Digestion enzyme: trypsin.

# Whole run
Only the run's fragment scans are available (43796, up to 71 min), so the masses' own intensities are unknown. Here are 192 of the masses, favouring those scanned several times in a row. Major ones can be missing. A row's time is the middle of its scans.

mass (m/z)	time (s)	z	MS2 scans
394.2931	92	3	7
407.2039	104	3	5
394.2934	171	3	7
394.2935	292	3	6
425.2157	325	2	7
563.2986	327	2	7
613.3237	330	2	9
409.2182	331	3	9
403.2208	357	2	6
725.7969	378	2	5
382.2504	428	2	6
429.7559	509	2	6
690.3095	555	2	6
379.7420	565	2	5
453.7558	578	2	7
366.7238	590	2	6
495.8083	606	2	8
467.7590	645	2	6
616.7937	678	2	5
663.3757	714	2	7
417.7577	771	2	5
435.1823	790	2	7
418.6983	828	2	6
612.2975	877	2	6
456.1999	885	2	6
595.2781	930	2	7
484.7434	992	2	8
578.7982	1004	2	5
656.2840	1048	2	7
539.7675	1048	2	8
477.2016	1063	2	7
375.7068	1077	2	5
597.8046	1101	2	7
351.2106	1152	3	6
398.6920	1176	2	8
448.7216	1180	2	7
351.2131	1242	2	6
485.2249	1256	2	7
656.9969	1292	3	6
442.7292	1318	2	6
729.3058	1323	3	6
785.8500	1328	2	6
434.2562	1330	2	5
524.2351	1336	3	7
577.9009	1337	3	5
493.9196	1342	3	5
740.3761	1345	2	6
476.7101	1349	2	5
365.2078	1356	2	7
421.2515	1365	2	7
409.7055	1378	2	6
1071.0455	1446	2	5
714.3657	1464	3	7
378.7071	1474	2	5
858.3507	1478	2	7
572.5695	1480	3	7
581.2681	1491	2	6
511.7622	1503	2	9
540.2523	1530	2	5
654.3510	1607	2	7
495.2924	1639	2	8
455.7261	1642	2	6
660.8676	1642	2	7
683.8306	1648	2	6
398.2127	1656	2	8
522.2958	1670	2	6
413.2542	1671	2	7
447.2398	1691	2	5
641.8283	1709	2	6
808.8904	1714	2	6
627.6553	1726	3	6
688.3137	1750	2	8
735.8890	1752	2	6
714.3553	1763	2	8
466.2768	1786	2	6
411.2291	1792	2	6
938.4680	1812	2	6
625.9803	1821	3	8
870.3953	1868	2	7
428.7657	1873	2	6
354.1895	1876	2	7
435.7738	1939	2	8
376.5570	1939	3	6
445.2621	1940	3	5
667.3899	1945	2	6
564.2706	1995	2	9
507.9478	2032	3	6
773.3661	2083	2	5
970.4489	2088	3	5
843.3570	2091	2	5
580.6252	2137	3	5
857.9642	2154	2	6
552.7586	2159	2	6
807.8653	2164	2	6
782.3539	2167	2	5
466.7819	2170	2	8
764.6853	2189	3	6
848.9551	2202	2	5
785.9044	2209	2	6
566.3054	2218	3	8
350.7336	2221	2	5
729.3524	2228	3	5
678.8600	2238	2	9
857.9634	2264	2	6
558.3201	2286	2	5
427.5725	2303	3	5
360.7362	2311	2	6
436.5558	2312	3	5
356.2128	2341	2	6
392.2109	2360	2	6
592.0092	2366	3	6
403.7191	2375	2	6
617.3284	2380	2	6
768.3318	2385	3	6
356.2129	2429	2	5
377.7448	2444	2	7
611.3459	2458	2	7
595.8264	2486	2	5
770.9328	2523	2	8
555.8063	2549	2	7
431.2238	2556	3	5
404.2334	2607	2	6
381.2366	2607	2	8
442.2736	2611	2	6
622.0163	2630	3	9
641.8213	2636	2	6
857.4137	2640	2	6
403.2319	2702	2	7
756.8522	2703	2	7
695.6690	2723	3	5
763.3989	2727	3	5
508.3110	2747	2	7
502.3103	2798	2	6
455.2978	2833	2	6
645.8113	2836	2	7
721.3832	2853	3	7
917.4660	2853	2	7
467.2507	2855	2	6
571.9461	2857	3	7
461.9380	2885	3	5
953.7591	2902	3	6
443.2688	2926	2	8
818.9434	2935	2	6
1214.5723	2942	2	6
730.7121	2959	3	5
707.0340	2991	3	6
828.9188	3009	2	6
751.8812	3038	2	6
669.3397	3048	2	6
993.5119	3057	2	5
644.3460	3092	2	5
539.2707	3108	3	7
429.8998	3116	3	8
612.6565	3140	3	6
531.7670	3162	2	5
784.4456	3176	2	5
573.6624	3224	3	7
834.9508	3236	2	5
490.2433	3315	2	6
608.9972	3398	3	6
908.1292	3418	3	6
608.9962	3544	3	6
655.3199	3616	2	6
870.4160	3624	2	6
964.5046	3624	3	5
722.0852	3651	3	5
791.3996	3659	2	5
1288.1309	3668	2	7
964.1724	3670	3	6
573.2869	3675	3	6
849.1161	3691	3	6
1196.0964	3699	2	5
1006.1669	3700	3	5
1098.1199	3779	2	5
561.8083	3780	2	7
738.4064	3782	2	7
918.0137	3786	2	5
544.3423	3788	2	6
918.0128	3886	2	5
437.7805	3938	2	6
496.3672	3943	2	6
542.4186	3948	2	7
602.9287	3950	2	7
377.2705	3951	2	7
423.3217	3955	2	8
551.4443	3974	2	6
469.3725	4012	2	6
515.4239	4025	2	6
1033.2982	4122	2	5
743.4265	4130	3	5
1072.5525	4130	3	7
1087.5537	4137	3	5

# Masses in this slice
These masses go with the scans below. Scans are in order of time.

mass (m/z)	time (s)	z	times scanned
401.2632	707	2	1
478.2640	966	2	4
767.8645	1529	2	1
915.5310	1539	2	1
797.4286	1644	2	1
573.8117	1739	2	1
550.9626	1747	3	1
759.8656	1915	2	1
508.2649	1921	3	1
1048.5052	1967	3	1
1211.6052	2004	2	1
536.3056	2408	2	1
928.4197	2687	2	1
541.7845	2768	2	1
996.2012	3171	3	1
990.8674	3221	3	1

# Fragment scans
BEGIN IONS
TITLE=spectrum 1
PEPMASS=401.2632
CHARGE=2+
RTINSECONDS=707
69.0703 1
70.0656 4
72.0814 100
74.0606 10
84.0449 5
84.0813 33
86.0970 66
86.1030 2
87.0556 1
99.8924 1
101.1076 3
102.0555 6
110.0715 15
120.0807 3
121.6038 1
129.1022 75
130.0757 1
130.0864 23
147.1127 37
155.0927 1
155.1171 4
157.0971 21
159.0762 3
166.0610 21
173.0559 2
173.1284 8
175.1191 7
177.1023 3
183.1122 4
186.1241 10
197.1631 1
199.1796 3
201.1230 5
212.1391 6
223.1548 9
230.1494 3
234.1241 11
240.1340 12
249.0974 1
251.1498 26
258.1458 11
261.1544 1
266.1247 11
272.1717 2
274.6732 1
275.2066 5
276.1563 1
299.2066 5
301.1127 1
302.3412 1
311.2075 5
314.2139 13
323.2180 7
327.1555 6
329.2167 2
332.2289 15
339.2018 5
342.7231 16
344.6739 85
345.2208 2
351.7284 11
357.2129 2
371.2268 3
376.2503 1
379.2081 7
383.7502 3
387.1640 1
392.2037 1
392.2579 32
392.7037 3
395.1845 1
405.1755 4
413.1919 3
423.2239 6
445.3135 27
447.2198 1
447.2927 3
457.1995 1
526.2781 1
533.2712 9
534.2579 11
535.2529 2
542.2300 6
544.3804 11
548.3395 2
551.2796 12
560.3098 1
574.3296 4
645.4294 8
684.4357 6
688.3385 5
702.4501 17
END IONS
Assigned peaks:
- 147.11: y1
- 275.21: y2
- 332.23: y3
- 445.31: y4
- 544.38: y5
- 645.43: y6
- 323.22: y6^2
- 702.45: y7
- 351.73: y7^2
- 157.10: b2
- 258.15: b3
- 357.21: b4
- 130.09: y1-17
- 314.21: y6-18^2
- 684.44: y7-18
- 342.72: y7-18^2
- 240.13: b3-18
- 339.20: b4-18
- 129.10: a2
- 230.15: a3
- 329.22: a4
- 392.26: parent-18^2
- 159.08: int. GT
- 173.13: int. TV-28
- 183.11: int. TV-18
- 186.12: int. GK
- 201.12: int. TV
- 299.21: int. IGK
- 371.23: int. GTVI
- 72.08: imm. V
- 74.06: imm. T
- 84.08: imm. K-17
- 86.10: imm. L/I
- 101.11: imm. K
Peptide: VGTVIGKK (99%)

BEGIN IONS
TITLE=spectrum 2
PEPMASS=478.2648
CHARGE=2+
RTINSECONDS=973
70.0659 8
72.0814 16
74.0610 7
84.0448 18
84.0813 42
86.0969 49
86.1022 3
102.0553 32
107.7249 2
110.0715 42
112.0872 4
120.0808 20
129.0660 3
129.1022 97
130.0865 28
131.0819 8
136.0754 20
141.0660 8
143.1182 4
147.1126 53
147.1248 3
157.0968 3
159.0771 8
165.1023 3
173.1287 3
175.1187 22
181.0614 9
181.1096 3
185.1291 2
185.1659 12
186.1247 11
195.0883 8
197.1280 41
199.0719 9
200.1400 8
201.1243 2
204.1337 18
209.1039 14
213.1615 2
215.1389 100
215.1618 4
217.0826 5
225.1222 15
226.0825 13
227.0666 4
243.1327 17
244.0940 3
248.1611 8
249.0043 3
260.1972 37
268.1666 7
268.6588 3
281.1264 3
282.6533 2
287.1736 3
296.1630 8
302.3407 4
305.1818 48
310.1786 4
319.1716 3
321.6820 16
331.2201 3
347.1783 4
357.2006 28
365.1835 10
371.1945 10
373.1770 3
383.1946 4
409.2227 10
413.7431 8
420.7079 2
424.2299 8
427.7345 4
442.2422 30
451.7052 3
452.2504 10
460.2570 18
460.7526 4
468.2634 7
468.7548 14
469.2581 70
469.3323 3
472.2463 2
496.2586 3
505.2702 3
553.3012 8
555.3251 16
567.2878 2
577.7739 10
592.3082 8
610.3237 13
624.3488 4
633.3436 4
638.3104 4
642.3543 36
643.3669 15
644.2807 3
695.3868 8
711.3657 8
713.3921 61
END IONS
Assigned peaks:
- 147.11: y1
- 248.16: y2
- 305.18: y3
- 442.24: y4
- 555.33: y5
- 642.35: y6
- 321.68: y6^2
- 713.39: y7
- 357.20: y7^2
- 413.74: y8^2
- 243.13: b2
- 129.10: y1-18
- 130.09: y1-17
- 287.17: y3-18
- 424.23: y4-18
- 624.35: y6-18
- 695.39: y7-18
- 225.12: b2-18
- 296.16: b3-18
- 383.19: b4-18
- 102.06: a1
- 215.14: a2
- 469.26: parent-18^2
- 131.08: int. AS-28
- 141.07: int. AS-18
- 159.08: int. AS
- 173.13: int. SL-28
- 185.13: int. LA
- 195.09: int. HG
- 201.12: int. SL
- 74.06: imm. T
- 84.04: imm. E-18
- 84.08: imm. K-17
- 86.10: imm. L/I
- 110.07: imm. H
Peptide: ELASLHGTK (99%)

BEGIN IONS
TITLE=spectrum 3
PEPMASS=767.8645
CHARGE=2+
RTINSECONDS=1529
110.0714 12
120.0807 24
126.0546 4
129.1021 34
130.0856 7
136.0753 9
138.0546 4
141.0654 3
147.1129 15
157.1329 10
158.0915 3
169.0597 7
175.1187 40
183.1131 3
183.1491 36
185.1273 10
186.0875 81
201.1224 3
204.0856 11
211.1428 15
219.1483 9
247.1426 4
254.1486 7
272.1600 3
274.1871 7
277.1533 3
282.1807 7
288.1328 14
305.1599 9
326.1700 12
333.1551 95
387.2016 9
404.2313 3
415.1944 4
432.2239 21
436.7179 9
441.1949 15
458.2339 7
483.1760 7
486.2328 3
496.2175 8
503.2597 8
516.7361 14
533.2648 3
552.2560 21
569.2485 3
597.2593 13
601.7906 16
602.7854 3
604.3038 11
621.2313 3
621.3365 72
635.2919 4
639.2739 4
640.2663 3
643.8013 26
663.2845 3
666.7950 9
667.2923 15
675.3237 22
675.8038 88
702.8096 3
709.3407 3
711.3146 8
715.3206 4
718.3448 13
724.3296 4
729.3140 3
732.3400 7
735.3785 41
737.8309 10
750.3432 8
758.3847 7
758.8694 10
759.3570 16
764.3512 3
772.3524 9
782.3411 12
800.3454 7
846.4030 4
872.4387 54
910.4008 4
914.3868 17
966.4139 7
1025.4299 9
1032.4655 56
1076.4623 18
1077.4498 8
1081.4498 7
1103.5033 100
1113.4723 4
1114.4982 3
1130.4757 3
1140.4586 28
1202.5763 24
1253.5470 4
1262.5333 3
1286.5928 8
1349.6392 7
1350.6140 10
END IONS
Assigned peaks:
- 175.12: y1
- 496.22: y4
- 597.26: y5
- 782.34: y7
- 910.40: y8
- 1025.43: y9
- 1140.46: y10
- 1253.55: y11
- 1350.61: y12
- 675.80: y12^2
- 711.31: y13^2
- 185.13: b2
- 282.18: b3
- 158.09: y1-17
- 533.26: y5-64
- 604.30: y6-64
- 718.34: y7-64
- 846.40: y8-64
- 1076.46: y10-64
- 1286.59: y12-64
- 643.80: y12-64^2
- 666.80: y12-18^2
- 667.29: y12-17^2
- 702.81: y13-17^2
- 735.38: b7-18
- 157.13: a2
- 758.87: parent-18^2
- 759.36: parent-17^2
- 326.17: int. PID
- 415.19: int. QNAT
- 441.19: int. PIDD
Peptide: IAPIDDQNATSSM(ox)R (99%)

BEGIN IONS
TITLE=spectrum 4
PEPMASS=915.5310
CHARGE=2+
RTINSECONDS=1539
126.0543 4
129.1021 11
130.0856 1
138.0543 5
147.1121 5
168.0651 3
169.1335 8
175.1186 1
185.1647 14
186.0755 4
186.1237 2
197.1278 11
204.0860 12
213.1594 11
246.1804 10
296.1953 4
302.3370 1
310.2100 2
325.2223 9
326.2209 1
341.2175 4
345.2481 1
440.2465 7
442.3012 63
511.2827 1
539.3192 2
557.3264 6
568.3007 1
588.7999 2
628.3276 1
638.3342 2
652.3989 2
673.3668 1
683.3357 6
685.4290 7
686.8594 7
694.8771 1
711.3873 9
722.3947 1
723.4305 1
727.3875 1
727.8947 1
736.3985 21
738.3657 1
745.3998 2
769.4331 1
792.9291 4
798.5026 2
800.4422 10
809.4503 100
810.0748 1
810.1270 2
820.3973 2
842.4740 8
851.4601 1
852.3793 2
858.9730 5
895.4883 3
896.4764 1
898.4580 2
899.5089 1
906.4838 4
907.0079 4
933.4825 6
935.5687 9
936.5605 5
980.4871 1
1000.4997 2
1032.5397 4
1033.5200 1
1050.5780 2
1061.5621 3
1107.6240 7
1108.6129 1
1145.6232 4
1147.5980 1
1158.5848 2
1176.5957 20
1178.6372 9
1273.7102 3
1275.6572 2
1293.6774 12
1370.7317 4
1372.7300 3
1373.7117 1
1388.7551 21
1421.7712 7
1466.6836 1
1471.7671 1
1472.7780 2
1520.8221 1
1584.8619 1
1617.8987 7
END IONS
Assigned peaks:
- 147.11: y1
- 246.18: y2
- 345.25: y3
- 442.30: y4
- 557.33: y5
- 685.43: y6
- 798.50: y7
- 935.57: y8
- 1050.58: y9
- 1107.62: y10
- 1178.64: y11
- 1293.68: y12
- 1421.77: y13
- 711.39: y13^2
- 1520.82: y14
- 1617.90: y15
- 809.45: y15^2
- 858.97: y16^2
- 213.16: b2
- 310.21: b3
- 652.40: b6
- 723.43: b7
- 895.49: b9
- 1032.54: b10
- 1145.62: b11
- 1273.71: b12
- 1388.76: b13
- 694.88: b13^2
- 1584.86: b15
- 792.93: b15^2
- 842.47: b16^2
- 129.10: y1-18
- 130.09: y1-17
- 539.32: y5-18
- 1275.66: y12-18
- 638.33: y12-18^2
- 800.44: y15-18^2
- 1370.73: b13-18
- 185.16: a2
- 907.01: parent-17^2
- 169.13: int. VP-28
- 197.13: int. VP
- 296.20: int. VPV
- 325.22: int. PVK
- 440.25: int. PVKD
- 511.28: int. PVKDA
Peptide: IVPVKDAGDHIKDPVVK (99%)

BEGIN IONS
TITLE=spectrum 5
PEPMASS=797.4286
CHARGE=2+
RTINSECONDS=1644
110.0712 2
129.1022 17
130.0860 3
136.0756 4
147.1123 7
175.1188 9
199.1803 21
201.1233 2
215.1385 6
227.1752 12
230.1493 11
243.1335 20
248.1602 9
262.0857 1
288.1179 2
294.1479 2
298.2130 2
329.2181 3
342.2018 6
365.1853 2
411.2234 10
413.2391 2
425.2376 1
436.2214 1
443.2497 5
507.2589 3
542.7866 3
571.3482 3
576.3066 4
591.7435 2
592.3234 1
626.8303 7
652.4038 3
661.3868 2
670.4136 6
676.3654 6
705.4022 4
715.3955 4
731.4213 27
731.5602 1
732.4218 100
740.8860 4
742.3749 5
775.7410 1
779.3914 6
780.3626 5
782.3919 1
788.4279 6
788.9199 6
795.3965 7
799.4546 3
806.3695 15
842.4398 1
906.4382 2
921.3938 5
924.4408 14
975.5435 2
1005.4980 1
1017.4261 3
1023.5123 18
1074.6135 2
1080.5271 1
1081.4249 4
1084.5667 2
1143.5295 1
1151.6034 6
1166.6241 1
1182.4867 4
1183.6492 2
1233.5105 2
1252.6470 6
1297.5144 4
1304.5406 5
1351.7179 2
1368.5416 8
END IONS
Assigned peaks:
- 147.11: y1
- 248.16: y2
- 411.22: y3
- 795.40: y7
- 924.44: y8
- 1023.51: y9
- 1151.60: y10
- 576.31: y10^2
- 1252.65: y11
- 626.83: y11^2
- 1351.72: y12
- 676.37: y12^2
- 740.89: y13^2
- 243.13: b2
- 342.20: b3
- 443.25: b4
- 571.35: b5
- 670.41: b6
- 799.45: b7
- 1084.57: b10
- 542.79: b10^2
- 592.32: b11^2
- 129.10: y1-18
- 130.09: y1-17
- 230.15: y2-18
- 906.44: y8-18
- 1005.50: y9-18
- 425.24: b4-18
- 652.40: b6-18
- 215.14: a2
- 788.43: parent-18^2
- 788.92: parent-17^2
- 329.22: int. VTK
- 136.08: imm. Y
Peptide: LEVTKVEGNNVYTK (99%)

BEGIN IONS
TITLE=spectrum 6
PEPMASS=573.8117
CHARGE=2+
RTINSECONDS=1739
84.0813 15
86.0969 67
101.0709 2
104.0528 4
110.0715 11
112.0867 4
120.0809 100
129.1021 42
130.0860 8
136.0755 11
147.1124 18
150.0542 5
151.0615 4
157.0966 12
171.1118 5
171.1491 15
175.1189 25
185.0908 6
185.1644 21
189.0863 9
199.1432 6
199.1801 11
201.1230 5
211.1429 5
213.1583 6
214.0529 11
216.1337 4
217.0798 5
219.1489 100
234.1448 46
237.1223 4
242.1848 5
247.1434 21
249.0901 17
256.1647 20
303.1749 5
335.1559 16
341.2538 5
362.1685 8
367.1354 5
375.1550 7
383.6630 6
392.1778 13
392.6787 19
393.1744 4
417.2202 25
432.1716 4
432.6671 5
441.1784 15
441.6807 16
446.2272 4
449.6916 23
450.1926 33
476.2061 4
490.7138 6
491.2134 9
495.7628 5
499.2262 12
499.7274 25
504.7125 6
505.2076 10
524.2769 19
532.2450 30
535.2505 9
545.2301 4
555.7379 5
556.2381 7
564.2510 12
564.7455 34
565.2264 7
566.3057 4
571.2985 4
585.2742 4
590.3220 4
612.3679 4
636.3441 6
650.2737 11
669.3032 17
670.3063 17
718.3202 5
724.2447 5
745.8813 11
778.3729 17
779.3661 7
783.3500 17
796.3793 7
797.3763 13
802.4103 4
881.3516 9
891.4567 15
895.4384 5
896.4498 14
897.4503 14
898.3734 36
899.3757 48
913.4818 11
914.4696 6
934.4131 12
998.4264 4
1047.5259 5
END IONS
Assigned peaks:
- 147.11: y1
- 234.14: y2
- 535.25: y4
- 650.27: y5
- 778.37: y6
- 891.46: y7
- 446.23: y7^2
- 495.76: y8^2
- 524.28: y9^2
- 157.10: b2
- 256.16: b3
- 612.37: b6
- 913.48: b8
- 130.09: y1-17
- 216.13: y2-18
- 896.45: b8-17
- 129.10: a2
- 341.25: int. VIK
- 545.23: int. KDWD
- 84.08: imm. K-17
- 86.10: imm. L/I
- 897.45: b8-17 isotope
Peptide: VGVIKDWDSK (99%)

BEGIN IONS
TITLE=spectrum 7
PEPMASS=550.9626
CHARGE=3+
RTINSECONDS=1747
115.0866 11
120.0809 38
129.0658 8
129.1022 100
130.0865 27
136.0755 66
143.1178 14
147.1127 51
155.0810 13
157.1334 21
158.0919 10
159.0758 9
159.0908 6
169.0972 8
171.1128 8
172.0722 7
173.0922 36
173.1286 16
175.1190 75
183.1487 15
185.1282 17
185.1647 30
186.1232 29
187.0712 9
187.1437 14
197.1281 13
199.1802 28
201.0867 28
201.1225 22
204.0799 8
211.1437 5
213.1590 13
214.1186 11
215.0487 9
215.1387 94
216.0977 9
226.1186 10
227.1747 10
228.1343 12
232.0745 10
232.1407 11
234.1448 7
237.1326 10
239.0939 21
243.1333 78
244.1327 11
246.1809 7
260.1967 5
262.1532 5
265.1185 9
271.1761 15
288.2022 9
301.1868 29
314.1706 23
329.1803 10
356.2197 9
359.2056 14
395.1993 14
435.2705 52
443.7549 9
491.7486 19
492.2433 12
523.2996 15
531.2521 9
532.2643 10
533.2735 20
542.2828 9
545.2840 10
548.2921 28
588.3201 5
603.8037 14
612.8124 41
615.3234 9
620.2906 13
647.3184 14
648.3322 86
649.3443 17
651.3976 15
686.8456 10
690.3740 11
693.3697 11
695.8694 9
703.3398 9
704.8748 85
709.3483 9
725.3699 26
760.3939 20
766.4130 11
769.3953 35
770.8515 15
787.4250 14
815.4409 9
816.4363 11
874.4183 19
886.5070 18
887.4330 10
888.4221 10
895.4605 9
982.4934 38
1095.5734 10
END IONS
Assigned peaks: nothing assigned
Peptide: no reliable match

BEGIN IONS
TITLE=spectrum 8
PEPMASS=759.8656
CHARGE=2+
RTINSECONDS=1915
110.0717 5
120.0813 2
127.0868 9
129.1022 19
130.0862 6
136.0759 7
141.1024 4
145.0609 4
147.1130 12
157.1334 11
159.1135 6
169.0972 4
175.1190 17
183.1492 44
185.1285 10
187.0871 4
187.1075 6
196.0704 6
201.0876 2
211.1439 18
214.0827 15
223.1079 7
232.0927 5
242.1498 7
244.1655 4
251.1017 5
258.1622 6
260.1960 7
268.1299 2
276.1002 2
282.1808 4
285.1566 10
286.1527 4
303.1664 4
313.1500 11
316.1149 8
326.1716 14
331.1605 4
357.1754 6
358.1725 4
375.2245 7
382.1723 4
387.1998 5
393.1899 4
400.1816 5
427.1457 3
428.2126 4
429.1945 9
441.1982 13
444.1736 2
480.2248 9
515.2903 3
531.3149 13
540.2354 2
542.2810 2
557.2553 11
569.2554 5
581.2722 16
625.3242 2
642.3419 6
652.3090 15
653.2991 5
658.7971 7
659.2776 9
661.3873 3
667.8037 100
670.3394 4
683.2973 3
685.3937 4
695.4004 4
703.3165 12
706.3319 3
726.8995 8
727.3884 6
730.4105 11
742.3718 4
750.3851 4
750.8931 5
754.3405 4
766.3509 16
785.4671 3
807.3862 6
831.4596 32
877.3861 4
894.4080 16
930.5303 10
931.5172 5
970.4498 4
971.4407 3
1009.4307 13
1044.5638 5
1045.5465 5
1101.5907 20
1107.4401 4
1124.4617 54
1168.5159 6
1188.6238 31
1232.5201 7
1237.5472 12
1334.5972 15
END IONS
Against scan 3, the neutral mass is about 16.00 Da lighter. The peaks in common include that scan's b2, b3 and y1. Moved by the same mass: that scan's y4 to 480.22, y5 to 581.27, y7 to 766.35, y8 to 894.41, y9 to 1009.43.
Assigned peaks:
- 175.12: y1
- 393.19: y3
- 480.22: y4
- 581.27: y5
- 652.31: y6
- 766.35: y7
- 894.41: y8
- 1009.43: y9
- 1124.46: y10
- 1237.55: y11
- 1334.60: y12
- 667.80: y12^2
- 703.32: y13^2
- 185.13: b2
- 282.18: b3
- 625.32: b6
- 877.39: y8-17
- 1107.44: y10-17
- 658.80: y12-18^2
- 157.13: a2
- 326.17: int. PID
- 441.20: int. PIDD
- 569.26: int. PIDDQ
- 683.30: int. PIDDQN
Peptide: IAPIDDQNATSSMR (99%)

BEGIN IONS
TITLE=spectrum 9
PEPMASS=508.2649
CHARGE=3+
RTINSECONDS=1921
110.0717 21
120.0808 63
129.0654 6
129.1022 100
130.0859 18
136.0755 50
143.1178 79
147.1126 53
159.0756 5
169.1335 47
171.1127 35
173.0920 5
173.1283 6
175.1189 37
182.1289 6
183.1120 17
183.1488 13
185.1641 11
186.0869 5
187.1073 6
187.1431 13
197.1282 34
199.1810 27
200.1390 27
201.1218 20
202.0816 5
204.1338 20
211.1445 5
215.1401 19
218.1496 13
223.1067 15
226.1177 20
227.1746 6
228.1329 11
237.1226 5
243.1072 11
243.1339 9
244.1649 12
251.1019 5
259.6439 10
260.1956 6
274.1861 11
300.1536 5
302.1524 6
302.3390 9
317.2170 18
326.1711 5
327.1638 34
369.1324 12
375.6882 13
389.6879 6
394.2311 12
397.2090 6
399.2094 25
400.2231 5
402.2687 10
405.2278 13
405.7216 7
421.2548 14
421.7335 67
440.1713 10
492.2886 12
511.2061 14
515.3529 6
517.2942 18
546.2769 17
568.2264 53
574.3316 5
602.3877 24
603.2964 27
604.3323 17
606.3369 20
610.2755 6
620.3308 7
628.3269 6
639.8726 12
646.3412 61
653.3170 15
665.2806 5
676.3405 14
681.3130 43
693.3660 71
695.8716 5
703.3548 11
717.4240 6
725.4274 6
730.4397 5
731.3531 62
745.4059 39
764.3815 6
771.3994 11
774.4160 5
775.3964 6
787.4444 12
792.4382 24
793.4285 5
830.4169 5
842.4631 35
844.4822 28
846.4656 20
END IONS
Assigned peaks:
- 175.12: y1
- 274.19: y2
- 421.25: y3
- 492.29: y4
- 606.34: y5
- 693.37: y6
- 792.44: y7
- 399.21: b3
- 546.28: b4
- 603.30: b5
- 302.15: b5^2
- 731.35: b6
- 830.42: b7
- 676.34: y6-17
- 774.42: y7-18
- 775.40: y7-17
- 120.08: imm. F
Peptide: RQNFGQVSNAFVR (99%)

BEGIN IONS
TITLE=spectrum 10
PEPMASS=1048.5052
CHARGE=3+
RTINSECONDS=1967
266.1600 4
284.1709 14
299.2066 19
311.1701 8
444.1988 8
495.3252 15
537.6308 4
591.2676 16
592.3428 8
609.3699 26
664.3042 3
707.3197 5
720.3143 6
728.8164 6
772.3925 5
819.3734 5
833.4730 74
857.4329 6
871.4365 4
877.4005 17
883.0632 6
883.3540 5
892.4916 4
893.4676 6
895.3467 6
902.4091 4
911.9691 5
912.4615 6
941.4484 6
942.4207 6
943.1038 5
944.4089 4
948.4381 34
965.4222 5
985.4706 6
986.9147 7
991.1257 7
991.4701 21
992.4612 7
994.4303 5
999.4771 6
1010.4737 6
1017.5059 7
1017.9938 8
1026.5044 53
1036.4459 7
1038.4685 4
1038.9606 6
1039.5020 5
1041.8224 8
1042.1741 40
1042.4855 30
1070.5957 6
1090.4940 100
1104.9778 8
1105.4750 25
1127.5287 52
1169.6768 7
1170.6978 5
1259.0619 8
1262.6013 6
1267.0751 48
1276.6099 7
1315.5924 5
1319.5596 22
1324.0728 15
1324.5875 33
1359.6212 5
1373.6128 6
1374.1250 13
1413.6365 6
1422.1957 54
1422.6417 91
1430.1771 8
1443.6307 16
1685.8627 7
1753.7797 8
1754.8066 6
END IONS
Assigned peaks:
- 284.17: y2
- 444.20: y3
- 591.27: y4
- 720.31: y5
- 819.37: y6
- 1090.49: y9
- 1319.56: y12
- 728.82: y13^2
- 986.91: y18^2
- 1036.45: y19^2
- 1104.98: y20^2
- 1267.08: y23^2
- 1324.07: y24^2
- 1373.61: y25^2
- 948.44: y26^3
- 991.13: y27^3
- 299.21: b3
- 495.33: b5
- 609.37: b6
- 1070.60: b10
- 1169.68: b11
- 1685.86: b16
- 911.97: b17^2
- 1026.50: b20^2
- 266.16: y2-18
- 1315.59: y24-17^2
- 1413.64: y26-17^2
- 592.34: b6-17
- 1017.51: b20-18^2
- 1017.99: b20-17^2
- 1041.82: parent-18^3
- 1042.17: parent-17^3
- 311.17: int. PVN
- 1105.48: y20^2 isotope
- 1374.13: y25^2 isotope
Peptide: LGKPVNPNLHVGIC(cam)GEHGGDPSSVEFC(cam)HK isolated at M+2 (99%)

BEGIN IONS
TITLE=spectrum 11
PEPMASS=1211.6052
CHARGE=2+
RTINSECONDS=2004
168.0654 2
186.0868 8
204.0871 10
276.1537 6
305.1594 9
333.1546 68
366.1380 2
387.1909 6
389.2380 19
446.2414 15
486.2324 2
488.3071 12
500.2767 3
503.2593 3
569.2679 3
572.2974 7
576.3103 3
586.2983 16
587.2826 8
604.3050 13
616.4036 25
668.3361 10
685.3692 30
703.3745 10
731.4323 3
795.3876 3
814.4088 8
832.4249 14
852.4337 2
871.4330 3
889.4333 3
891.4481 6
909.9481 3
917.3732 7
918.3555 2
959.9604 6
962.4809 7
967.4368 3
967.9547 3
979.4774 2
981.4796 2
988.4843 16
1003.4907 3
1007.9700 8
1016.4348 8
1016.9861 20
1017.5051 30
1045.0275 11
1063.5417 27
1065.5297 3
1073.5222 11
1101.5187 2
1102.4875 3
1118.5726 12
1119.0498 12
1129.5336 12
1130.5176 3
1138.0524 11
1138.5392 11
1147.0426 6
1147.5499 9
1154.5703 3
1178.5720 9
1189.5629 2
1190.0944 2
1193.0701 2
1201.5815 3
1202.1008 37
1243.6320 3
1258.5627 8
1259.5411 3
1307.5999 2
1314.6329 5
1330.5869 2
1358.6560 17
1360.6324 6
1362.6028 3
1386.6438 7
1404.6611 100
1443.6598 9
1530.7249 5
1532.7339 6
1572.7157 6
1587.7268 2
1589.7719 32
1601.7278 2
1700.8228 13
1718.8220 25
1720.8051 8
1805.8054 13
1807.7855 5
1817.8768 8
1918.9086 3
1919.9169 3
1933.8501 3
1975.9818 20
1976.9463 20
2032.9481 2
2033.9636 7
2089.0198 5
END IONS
Assigned peaks: nothing assigned
Peptide: unidentified

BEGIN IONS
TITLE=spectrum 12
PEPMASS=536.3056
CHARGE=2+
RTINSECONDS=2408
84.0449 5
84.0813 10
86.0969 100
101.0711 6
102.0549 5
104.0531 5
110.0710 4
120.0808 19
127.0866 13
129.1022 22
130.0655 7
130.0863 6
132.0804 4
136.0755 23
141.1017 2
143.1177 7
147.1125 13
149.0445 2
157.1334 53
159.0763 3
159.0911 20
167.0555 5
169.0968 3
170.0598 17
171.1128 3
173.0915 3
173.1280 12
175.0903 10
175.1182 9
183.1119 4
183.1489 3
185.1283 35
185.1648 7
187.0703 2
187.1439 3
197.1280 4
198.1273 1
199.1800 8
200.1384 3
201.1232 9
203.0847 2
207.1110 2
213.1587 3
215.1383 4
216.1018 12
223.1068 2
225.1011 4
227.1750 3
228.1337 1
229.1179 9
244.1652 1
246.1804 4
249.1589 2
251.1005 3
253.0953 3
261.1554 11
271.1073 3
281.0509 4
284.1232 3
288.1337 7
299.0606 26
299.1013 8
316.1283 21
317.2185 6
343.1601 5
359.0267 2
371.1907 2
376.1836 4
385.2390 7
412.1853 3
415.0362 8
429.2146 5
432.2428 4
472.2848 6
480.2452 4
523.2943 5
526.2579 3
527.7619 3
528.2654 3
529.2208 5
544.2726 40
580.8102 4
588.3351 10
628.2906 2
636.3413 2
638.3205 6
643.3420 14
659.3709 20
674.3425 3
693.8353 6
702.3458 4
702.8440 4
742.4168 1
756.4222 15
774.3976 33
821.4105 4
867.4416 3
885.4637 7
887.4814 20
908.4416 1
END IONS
Assigned peaks:
- 147.11: y1
- 246.18: y2
- 317.22: y3
- 432.24: y4
- 588.34: y6
- 659.37: y7
- 774.40: y8
- 887.48: y9
- 185.13: b2
- 129.10: y1-18
- 130.09: y1-17
- 157.13: a2
- 228.13: int. AGV
- 343.16: int. DAGV
- 84.08: imm. K-17
- 86.10: imm. L/I
Peptide: ALIDAGVDAVK (99%)

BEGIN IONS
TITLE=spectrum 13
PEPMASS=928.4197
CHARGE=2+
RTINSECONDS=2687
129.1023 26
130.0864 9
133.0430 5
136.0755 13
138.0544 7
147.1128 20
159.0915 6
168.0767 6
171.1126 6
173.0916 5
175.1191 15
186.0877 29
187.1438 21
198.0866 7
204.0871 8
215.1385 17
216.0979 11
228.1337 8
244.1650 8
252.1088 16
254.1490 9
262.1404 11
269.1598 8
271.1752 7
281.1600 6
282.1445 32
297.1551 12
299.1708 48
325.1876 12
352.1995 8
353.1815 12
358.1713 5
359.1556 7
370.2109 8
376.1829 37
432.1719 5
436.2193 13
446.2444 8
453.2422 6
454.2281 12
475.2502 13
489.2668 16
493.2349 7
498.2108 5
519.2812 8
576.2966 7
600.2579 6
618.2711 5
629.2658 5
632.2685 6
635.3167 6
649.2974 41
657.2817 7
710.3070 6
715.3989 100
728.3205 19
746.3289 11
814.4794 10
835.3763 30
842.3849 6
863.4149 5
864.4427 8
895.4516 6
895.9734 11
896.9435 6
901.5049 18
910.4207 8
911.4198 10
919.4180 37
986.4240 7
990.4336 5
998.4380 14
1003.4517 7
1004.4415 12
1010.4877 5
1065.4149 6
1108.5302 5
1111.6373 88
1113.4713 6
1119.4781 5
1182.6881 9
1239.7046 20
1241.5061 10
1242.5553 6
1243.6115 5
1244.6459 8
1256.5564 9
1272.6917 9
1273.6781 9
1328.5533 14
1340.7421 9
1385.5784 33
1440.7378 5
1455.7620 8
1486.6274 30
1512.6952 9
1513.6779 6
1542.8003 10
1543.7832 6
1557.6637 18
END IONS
Assigned peaks:
- 147.11: y1
- 262.14: y2
- 376.18: y3
- 489.27: y4
- 649.30: y5
- 835.38: y6
- 998.44: y7
- 1328.55: y10
- 1385.58: y11
- 1486.63: y12
- 1557.66: y13
- 186.09: b2
- 299.17: b3
- 370.21: b4
- 129.10: y1-18
- 130.09: y1-17
- 358.17: y3-18
- 359.16: y3-17
- 632.27: y5-17
- 168.08: b2-18
- 281.16: b3-18
- 282.14: b3-17
- 352.20: b4-18
- 353.18: b4-17
- 453.24: b5-18
- 454.23: b5-17
- 1003.45: b10-18
- 271.18: a3
- 919.42: parent-18^2
- 171.11: int. GL
- 173.09: int. AT
- 228.13: int. IN
- 133.04: imm. C(cam)
- 136.08: imm. Y
- 159.09: imm. W
Peptide: QGLATGSENYWC(cam)INDK (99%)
Probably mixed in: GASVSDTGAPISVPVGDVTK (2+, m/z 928.98): b3 216.10, y5 519.28, b7 618.27, y7 715.40, b9 746.33, y9 901.50, y11 1111.64, y14 1340.74, y15 1455.76, y16 1542.80

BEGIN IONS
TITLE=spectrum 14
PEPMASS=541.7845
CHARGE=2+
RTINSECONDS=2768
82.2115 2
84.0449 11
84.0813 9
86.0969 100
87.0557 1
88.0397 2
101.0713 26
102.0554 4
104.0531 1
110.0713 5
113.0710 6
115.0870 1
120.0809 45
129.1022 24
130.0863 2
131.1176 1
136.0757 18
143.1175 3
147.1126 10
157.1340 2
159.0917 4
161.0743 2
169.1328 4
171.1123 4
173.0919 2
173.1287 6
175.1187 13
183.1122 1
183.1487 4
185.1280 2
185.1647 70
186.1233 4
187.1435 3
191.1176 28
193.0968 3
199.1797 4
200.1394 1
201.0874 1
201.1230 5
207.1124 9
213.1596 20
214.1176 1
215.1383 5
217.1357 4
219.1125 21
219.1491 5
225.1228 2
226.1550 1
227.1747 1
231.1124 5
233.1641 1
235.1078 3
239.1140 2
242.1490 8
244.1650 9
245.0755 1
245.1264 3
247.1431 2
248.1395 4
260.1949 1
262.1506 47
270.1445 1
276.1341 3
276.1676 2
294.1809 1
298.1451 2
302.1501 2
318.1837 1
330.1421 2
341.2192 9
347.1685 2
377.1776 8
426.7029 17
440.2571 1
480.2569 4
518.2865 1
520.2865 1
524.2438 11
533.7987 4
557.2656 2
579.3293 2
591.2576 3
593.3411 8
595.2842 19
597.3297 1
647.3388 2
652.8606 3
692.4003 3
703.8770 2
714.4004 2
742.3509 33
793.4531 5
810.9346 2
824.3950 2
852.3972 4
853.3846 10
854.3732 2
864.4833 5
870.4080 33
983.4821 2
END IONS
Assigned peaks:
- 175.12: y1
- 262.15: y2
- 377.18: y3
- 524.24: y4
- 595.28: y5
- 298.15: y5^2
- 742.35: y6
- 870.41: y7
- 213.16: b2
- 341.22: b3
- 245.13: y2-17
- 852.40: y7-18
- 853.38: y7-17
- 426.70: y7-18^2
- 185.16: a2
- 191.12: int. FA-28
- 219.11: int. FA
- 242.15: int. IQ
- 248.14: int. QF-28
- 276.13: int. QF
- 347.17: int. QFA
- 84.04: imm. Q-17
- 86.10: imm. L/I
- 88.04: imm. D
- 101.07: imm. Q
- 120.08: imm. F
Peptide: VIQFAFDSR (99%)

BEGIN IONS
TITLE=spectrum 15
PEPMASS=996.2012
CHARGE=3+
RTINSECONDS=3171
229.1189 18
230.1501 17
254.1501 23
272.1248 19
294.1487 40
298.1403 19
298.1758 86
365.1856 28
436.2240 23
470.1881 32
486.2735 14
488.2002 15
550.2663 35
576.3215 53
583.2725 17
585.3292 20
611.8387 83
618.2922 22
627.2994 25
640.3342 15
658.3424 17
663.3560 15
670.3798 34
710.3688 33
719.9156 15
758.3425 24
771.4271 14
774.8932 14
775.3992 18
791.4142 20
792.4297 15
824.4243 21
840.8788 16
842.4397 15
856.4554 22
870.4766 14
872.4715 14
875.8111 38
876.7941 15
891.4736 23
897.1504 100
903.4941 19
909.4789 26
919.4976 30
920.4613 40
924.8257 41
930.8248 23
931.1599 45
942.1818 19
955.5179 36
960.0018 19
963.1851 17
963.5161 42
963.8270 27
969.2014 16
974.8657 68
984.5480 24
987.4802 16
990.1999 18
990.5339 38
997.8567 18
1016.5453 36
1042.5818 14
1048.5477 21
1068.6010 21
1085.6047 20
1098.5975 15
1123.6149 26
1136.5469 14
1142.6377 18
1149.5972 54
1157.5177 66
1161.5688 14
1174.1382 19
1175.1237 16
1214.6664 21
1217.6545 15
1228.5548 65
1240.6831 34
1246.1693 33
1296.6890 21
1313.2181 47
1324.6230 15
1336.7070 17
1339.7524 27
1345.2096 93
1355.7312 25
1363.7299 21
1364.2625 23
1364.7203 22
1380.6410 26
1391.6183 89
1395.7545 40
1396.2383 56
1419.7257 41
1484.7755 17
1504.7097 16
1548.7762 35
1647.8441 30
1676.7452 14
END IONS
Assigned peaks:
- 294.15: y2
- 365.19: y3
- 436.22: y4
- 550.27: y5
- 663.36: y6
- 791.41: y7
- 920.46: y8
- 1048.55: y9
- 1149.60: y10
- 1419.73: y13
- 710.37: y13^2
- 1548.78: y14
- 774.89: y14^2
- 1647.84: y15
- 824.42: y15^2
- 909.48: y17^2
- 960.00: y18^2
- 1016.55: y19^2
- 1123.61: y21^2
- 1174.14: y22^2
- 1217.65: y23^2
- 1246.17: y24^2
- 1296.69: y25^2
- 1345.21: y26^2
- 897.15: y26^3
- 1395.75: y27^2
- 930.82: y27^3
- 963.19: y28^3
- 298.18: b3
- 640.33: b7
- 842.44: b9
- 955.52: b10
- 1068.60: b11
- 1240.68: b13
- 1339.75: b14
- 1098.60: b22^2
- 230.15: y2-64
- 856.46: y8-64
- 984.55: y9-64
- 1085.60: y10-64
- 1355.73: y13-64
- 1484.78: y14-64
- 792.43: y15-64^2
- 1313.22: y26-64^2
- 1336.71: y26-17^2
- 1363.73: y27-64^2
- 974.87: parent-64^3
- 990.20: parent-18^3
- 990.53: parent-17^3
- 775.40: y14^2 isotope
- 931.16: y27^3 isotope
- 963.52: y28^3 isotope
Peptide: VPTPTGSTTILTAVVEGNVTKEQINAAM(ox)K (98%)

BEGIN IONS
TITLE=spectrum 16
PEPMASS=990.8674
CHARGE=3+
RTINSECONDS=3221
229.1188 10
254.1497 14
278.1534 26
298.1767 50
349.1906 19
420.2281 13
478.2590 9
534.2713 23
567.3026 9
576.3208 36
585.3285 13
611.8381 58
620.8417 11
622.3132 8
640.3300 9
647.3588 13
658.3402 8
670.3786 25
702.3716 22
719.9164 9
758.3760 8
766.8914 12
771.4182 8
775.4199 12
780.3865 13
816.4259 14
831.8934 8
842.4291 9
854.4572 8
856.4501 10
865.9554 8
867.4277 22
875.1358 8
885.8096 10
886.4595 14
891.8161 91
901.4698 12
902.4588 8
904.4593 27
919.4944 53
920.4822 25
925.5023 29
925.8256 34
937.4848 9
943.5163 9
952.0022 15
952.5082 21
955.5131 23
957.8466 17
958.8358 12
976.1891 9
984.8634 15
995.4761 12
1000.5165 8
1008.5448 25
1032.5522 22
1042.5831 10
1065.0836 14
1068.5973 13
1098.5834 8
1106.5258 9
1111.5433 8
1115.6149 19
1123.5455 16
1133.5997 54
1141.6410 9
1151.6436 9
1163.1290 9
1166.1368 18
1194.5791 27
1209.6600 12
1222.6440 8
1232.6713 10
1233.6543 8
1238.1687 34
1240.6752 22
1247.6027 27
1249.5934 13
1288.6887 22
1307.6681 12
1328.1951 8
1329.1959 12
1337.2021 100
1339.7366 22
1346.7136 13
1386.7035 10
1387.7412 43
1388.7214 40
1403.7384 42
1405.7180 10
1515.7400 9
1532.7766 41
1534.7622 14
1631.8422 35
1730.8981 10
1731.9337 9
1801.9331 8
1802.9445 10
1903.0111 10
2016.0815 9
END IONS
Relative to scan 15, this peptide measures about 16.00 Da lighter. Recurring here: that scan's b3, b7, b9, b10, b11, b13, b14 and b22^2. Shifted by that mass: that scan's y2 to 278.15, y3 to 349.19, y4 to 420.23, y5 to 534.27, y6 to 647.36.
Assigned peaks:
- 278.15: y2
- 349.19: y3
- 420.23: y4
- 534.27: y5
- 647.36: y6
- 775.42: y7
- 904.46: y8
- 1032.55: y9
- 1133.60: y10
- 567.30: y10^2
- 1232.67: y11
- 1346.71: y12
- 1403.74: y13
- 702.37: y13^2
- 1532.78: y14
- 766.89: y14^2
- 1631.84: y15
- 816.43: y15^2
- 1730.90: y16
- 865.96: y16^2
- 1801.93: y17
- 901.47: y17^2
- 1903.01: y18
- 952.00: y18^2
- 2016.08: y19
- 1008.54: y19^2
- 1065.08: y20^2
- 1115.61: y21^2
- 1166.14: y22^2
- 1209.66: y23^2
- 1238.17: y24^2
- 1288.69: y25^2
- 1337.20: y26^2
- 891.82: y26^3
- 1387.74: y27^2
- 957.85: y28^3
- 298.18: b3
- 640.33: b7
- 842.43: b9
- 955.51: b10
- 1068.60: b11
- 1240.68: b13
- 1339.74: b14
- 1098.58: b22^2
- 886.46: y8-18
- 1386.70: y13-17
- 1515.74: y14-17
- 1328.20: y26-18^2
- 478.26: b5-18
- 622.31: b7-18
- 1151.64: b12-18
- 984.86: parent-18^3
- 229.12: int. VE
- 952.51: y18^2 isotope
- 1802.94: y17 isotope
Peptide: VPTPTGSTTILTAVVEGNVTKEQINAAMK (98%)

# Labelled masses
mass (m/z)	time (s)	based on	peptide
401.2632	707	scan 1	VGTVIGKK
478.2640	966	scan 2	ELASLHGTK
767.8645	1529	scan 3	IAPIDDQNATSSM(ox)R
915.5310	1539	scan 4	IVPVKDAGDHIKDPVVK
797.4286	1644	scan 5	LEVTKVEGNNVYTK
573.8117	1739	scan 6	VGVIKDWDSK
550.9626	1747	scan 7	unknown
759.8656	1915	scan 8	IAPIDDQNATSSMR
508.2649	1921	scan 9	RQNFGQVSNAFVR
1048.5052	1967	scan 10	LGKPVNPNLHVGIC(cam)GEHGGDPSSVEFC(cam)HK isolated at M+2
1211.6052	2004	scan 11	unknown
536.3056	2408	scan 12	ALIDAGVDAVK
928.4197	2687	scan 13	QGLATGSENYWC(cam)INDK
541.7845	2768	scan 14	VIQFAFDSR
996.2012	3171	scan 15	VPTPTGSTTILTAVVEGNVTKEQINAAM(ox)K
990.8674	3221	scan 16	VPTPTGSTTILTAVVEGNVTKEQINAAMK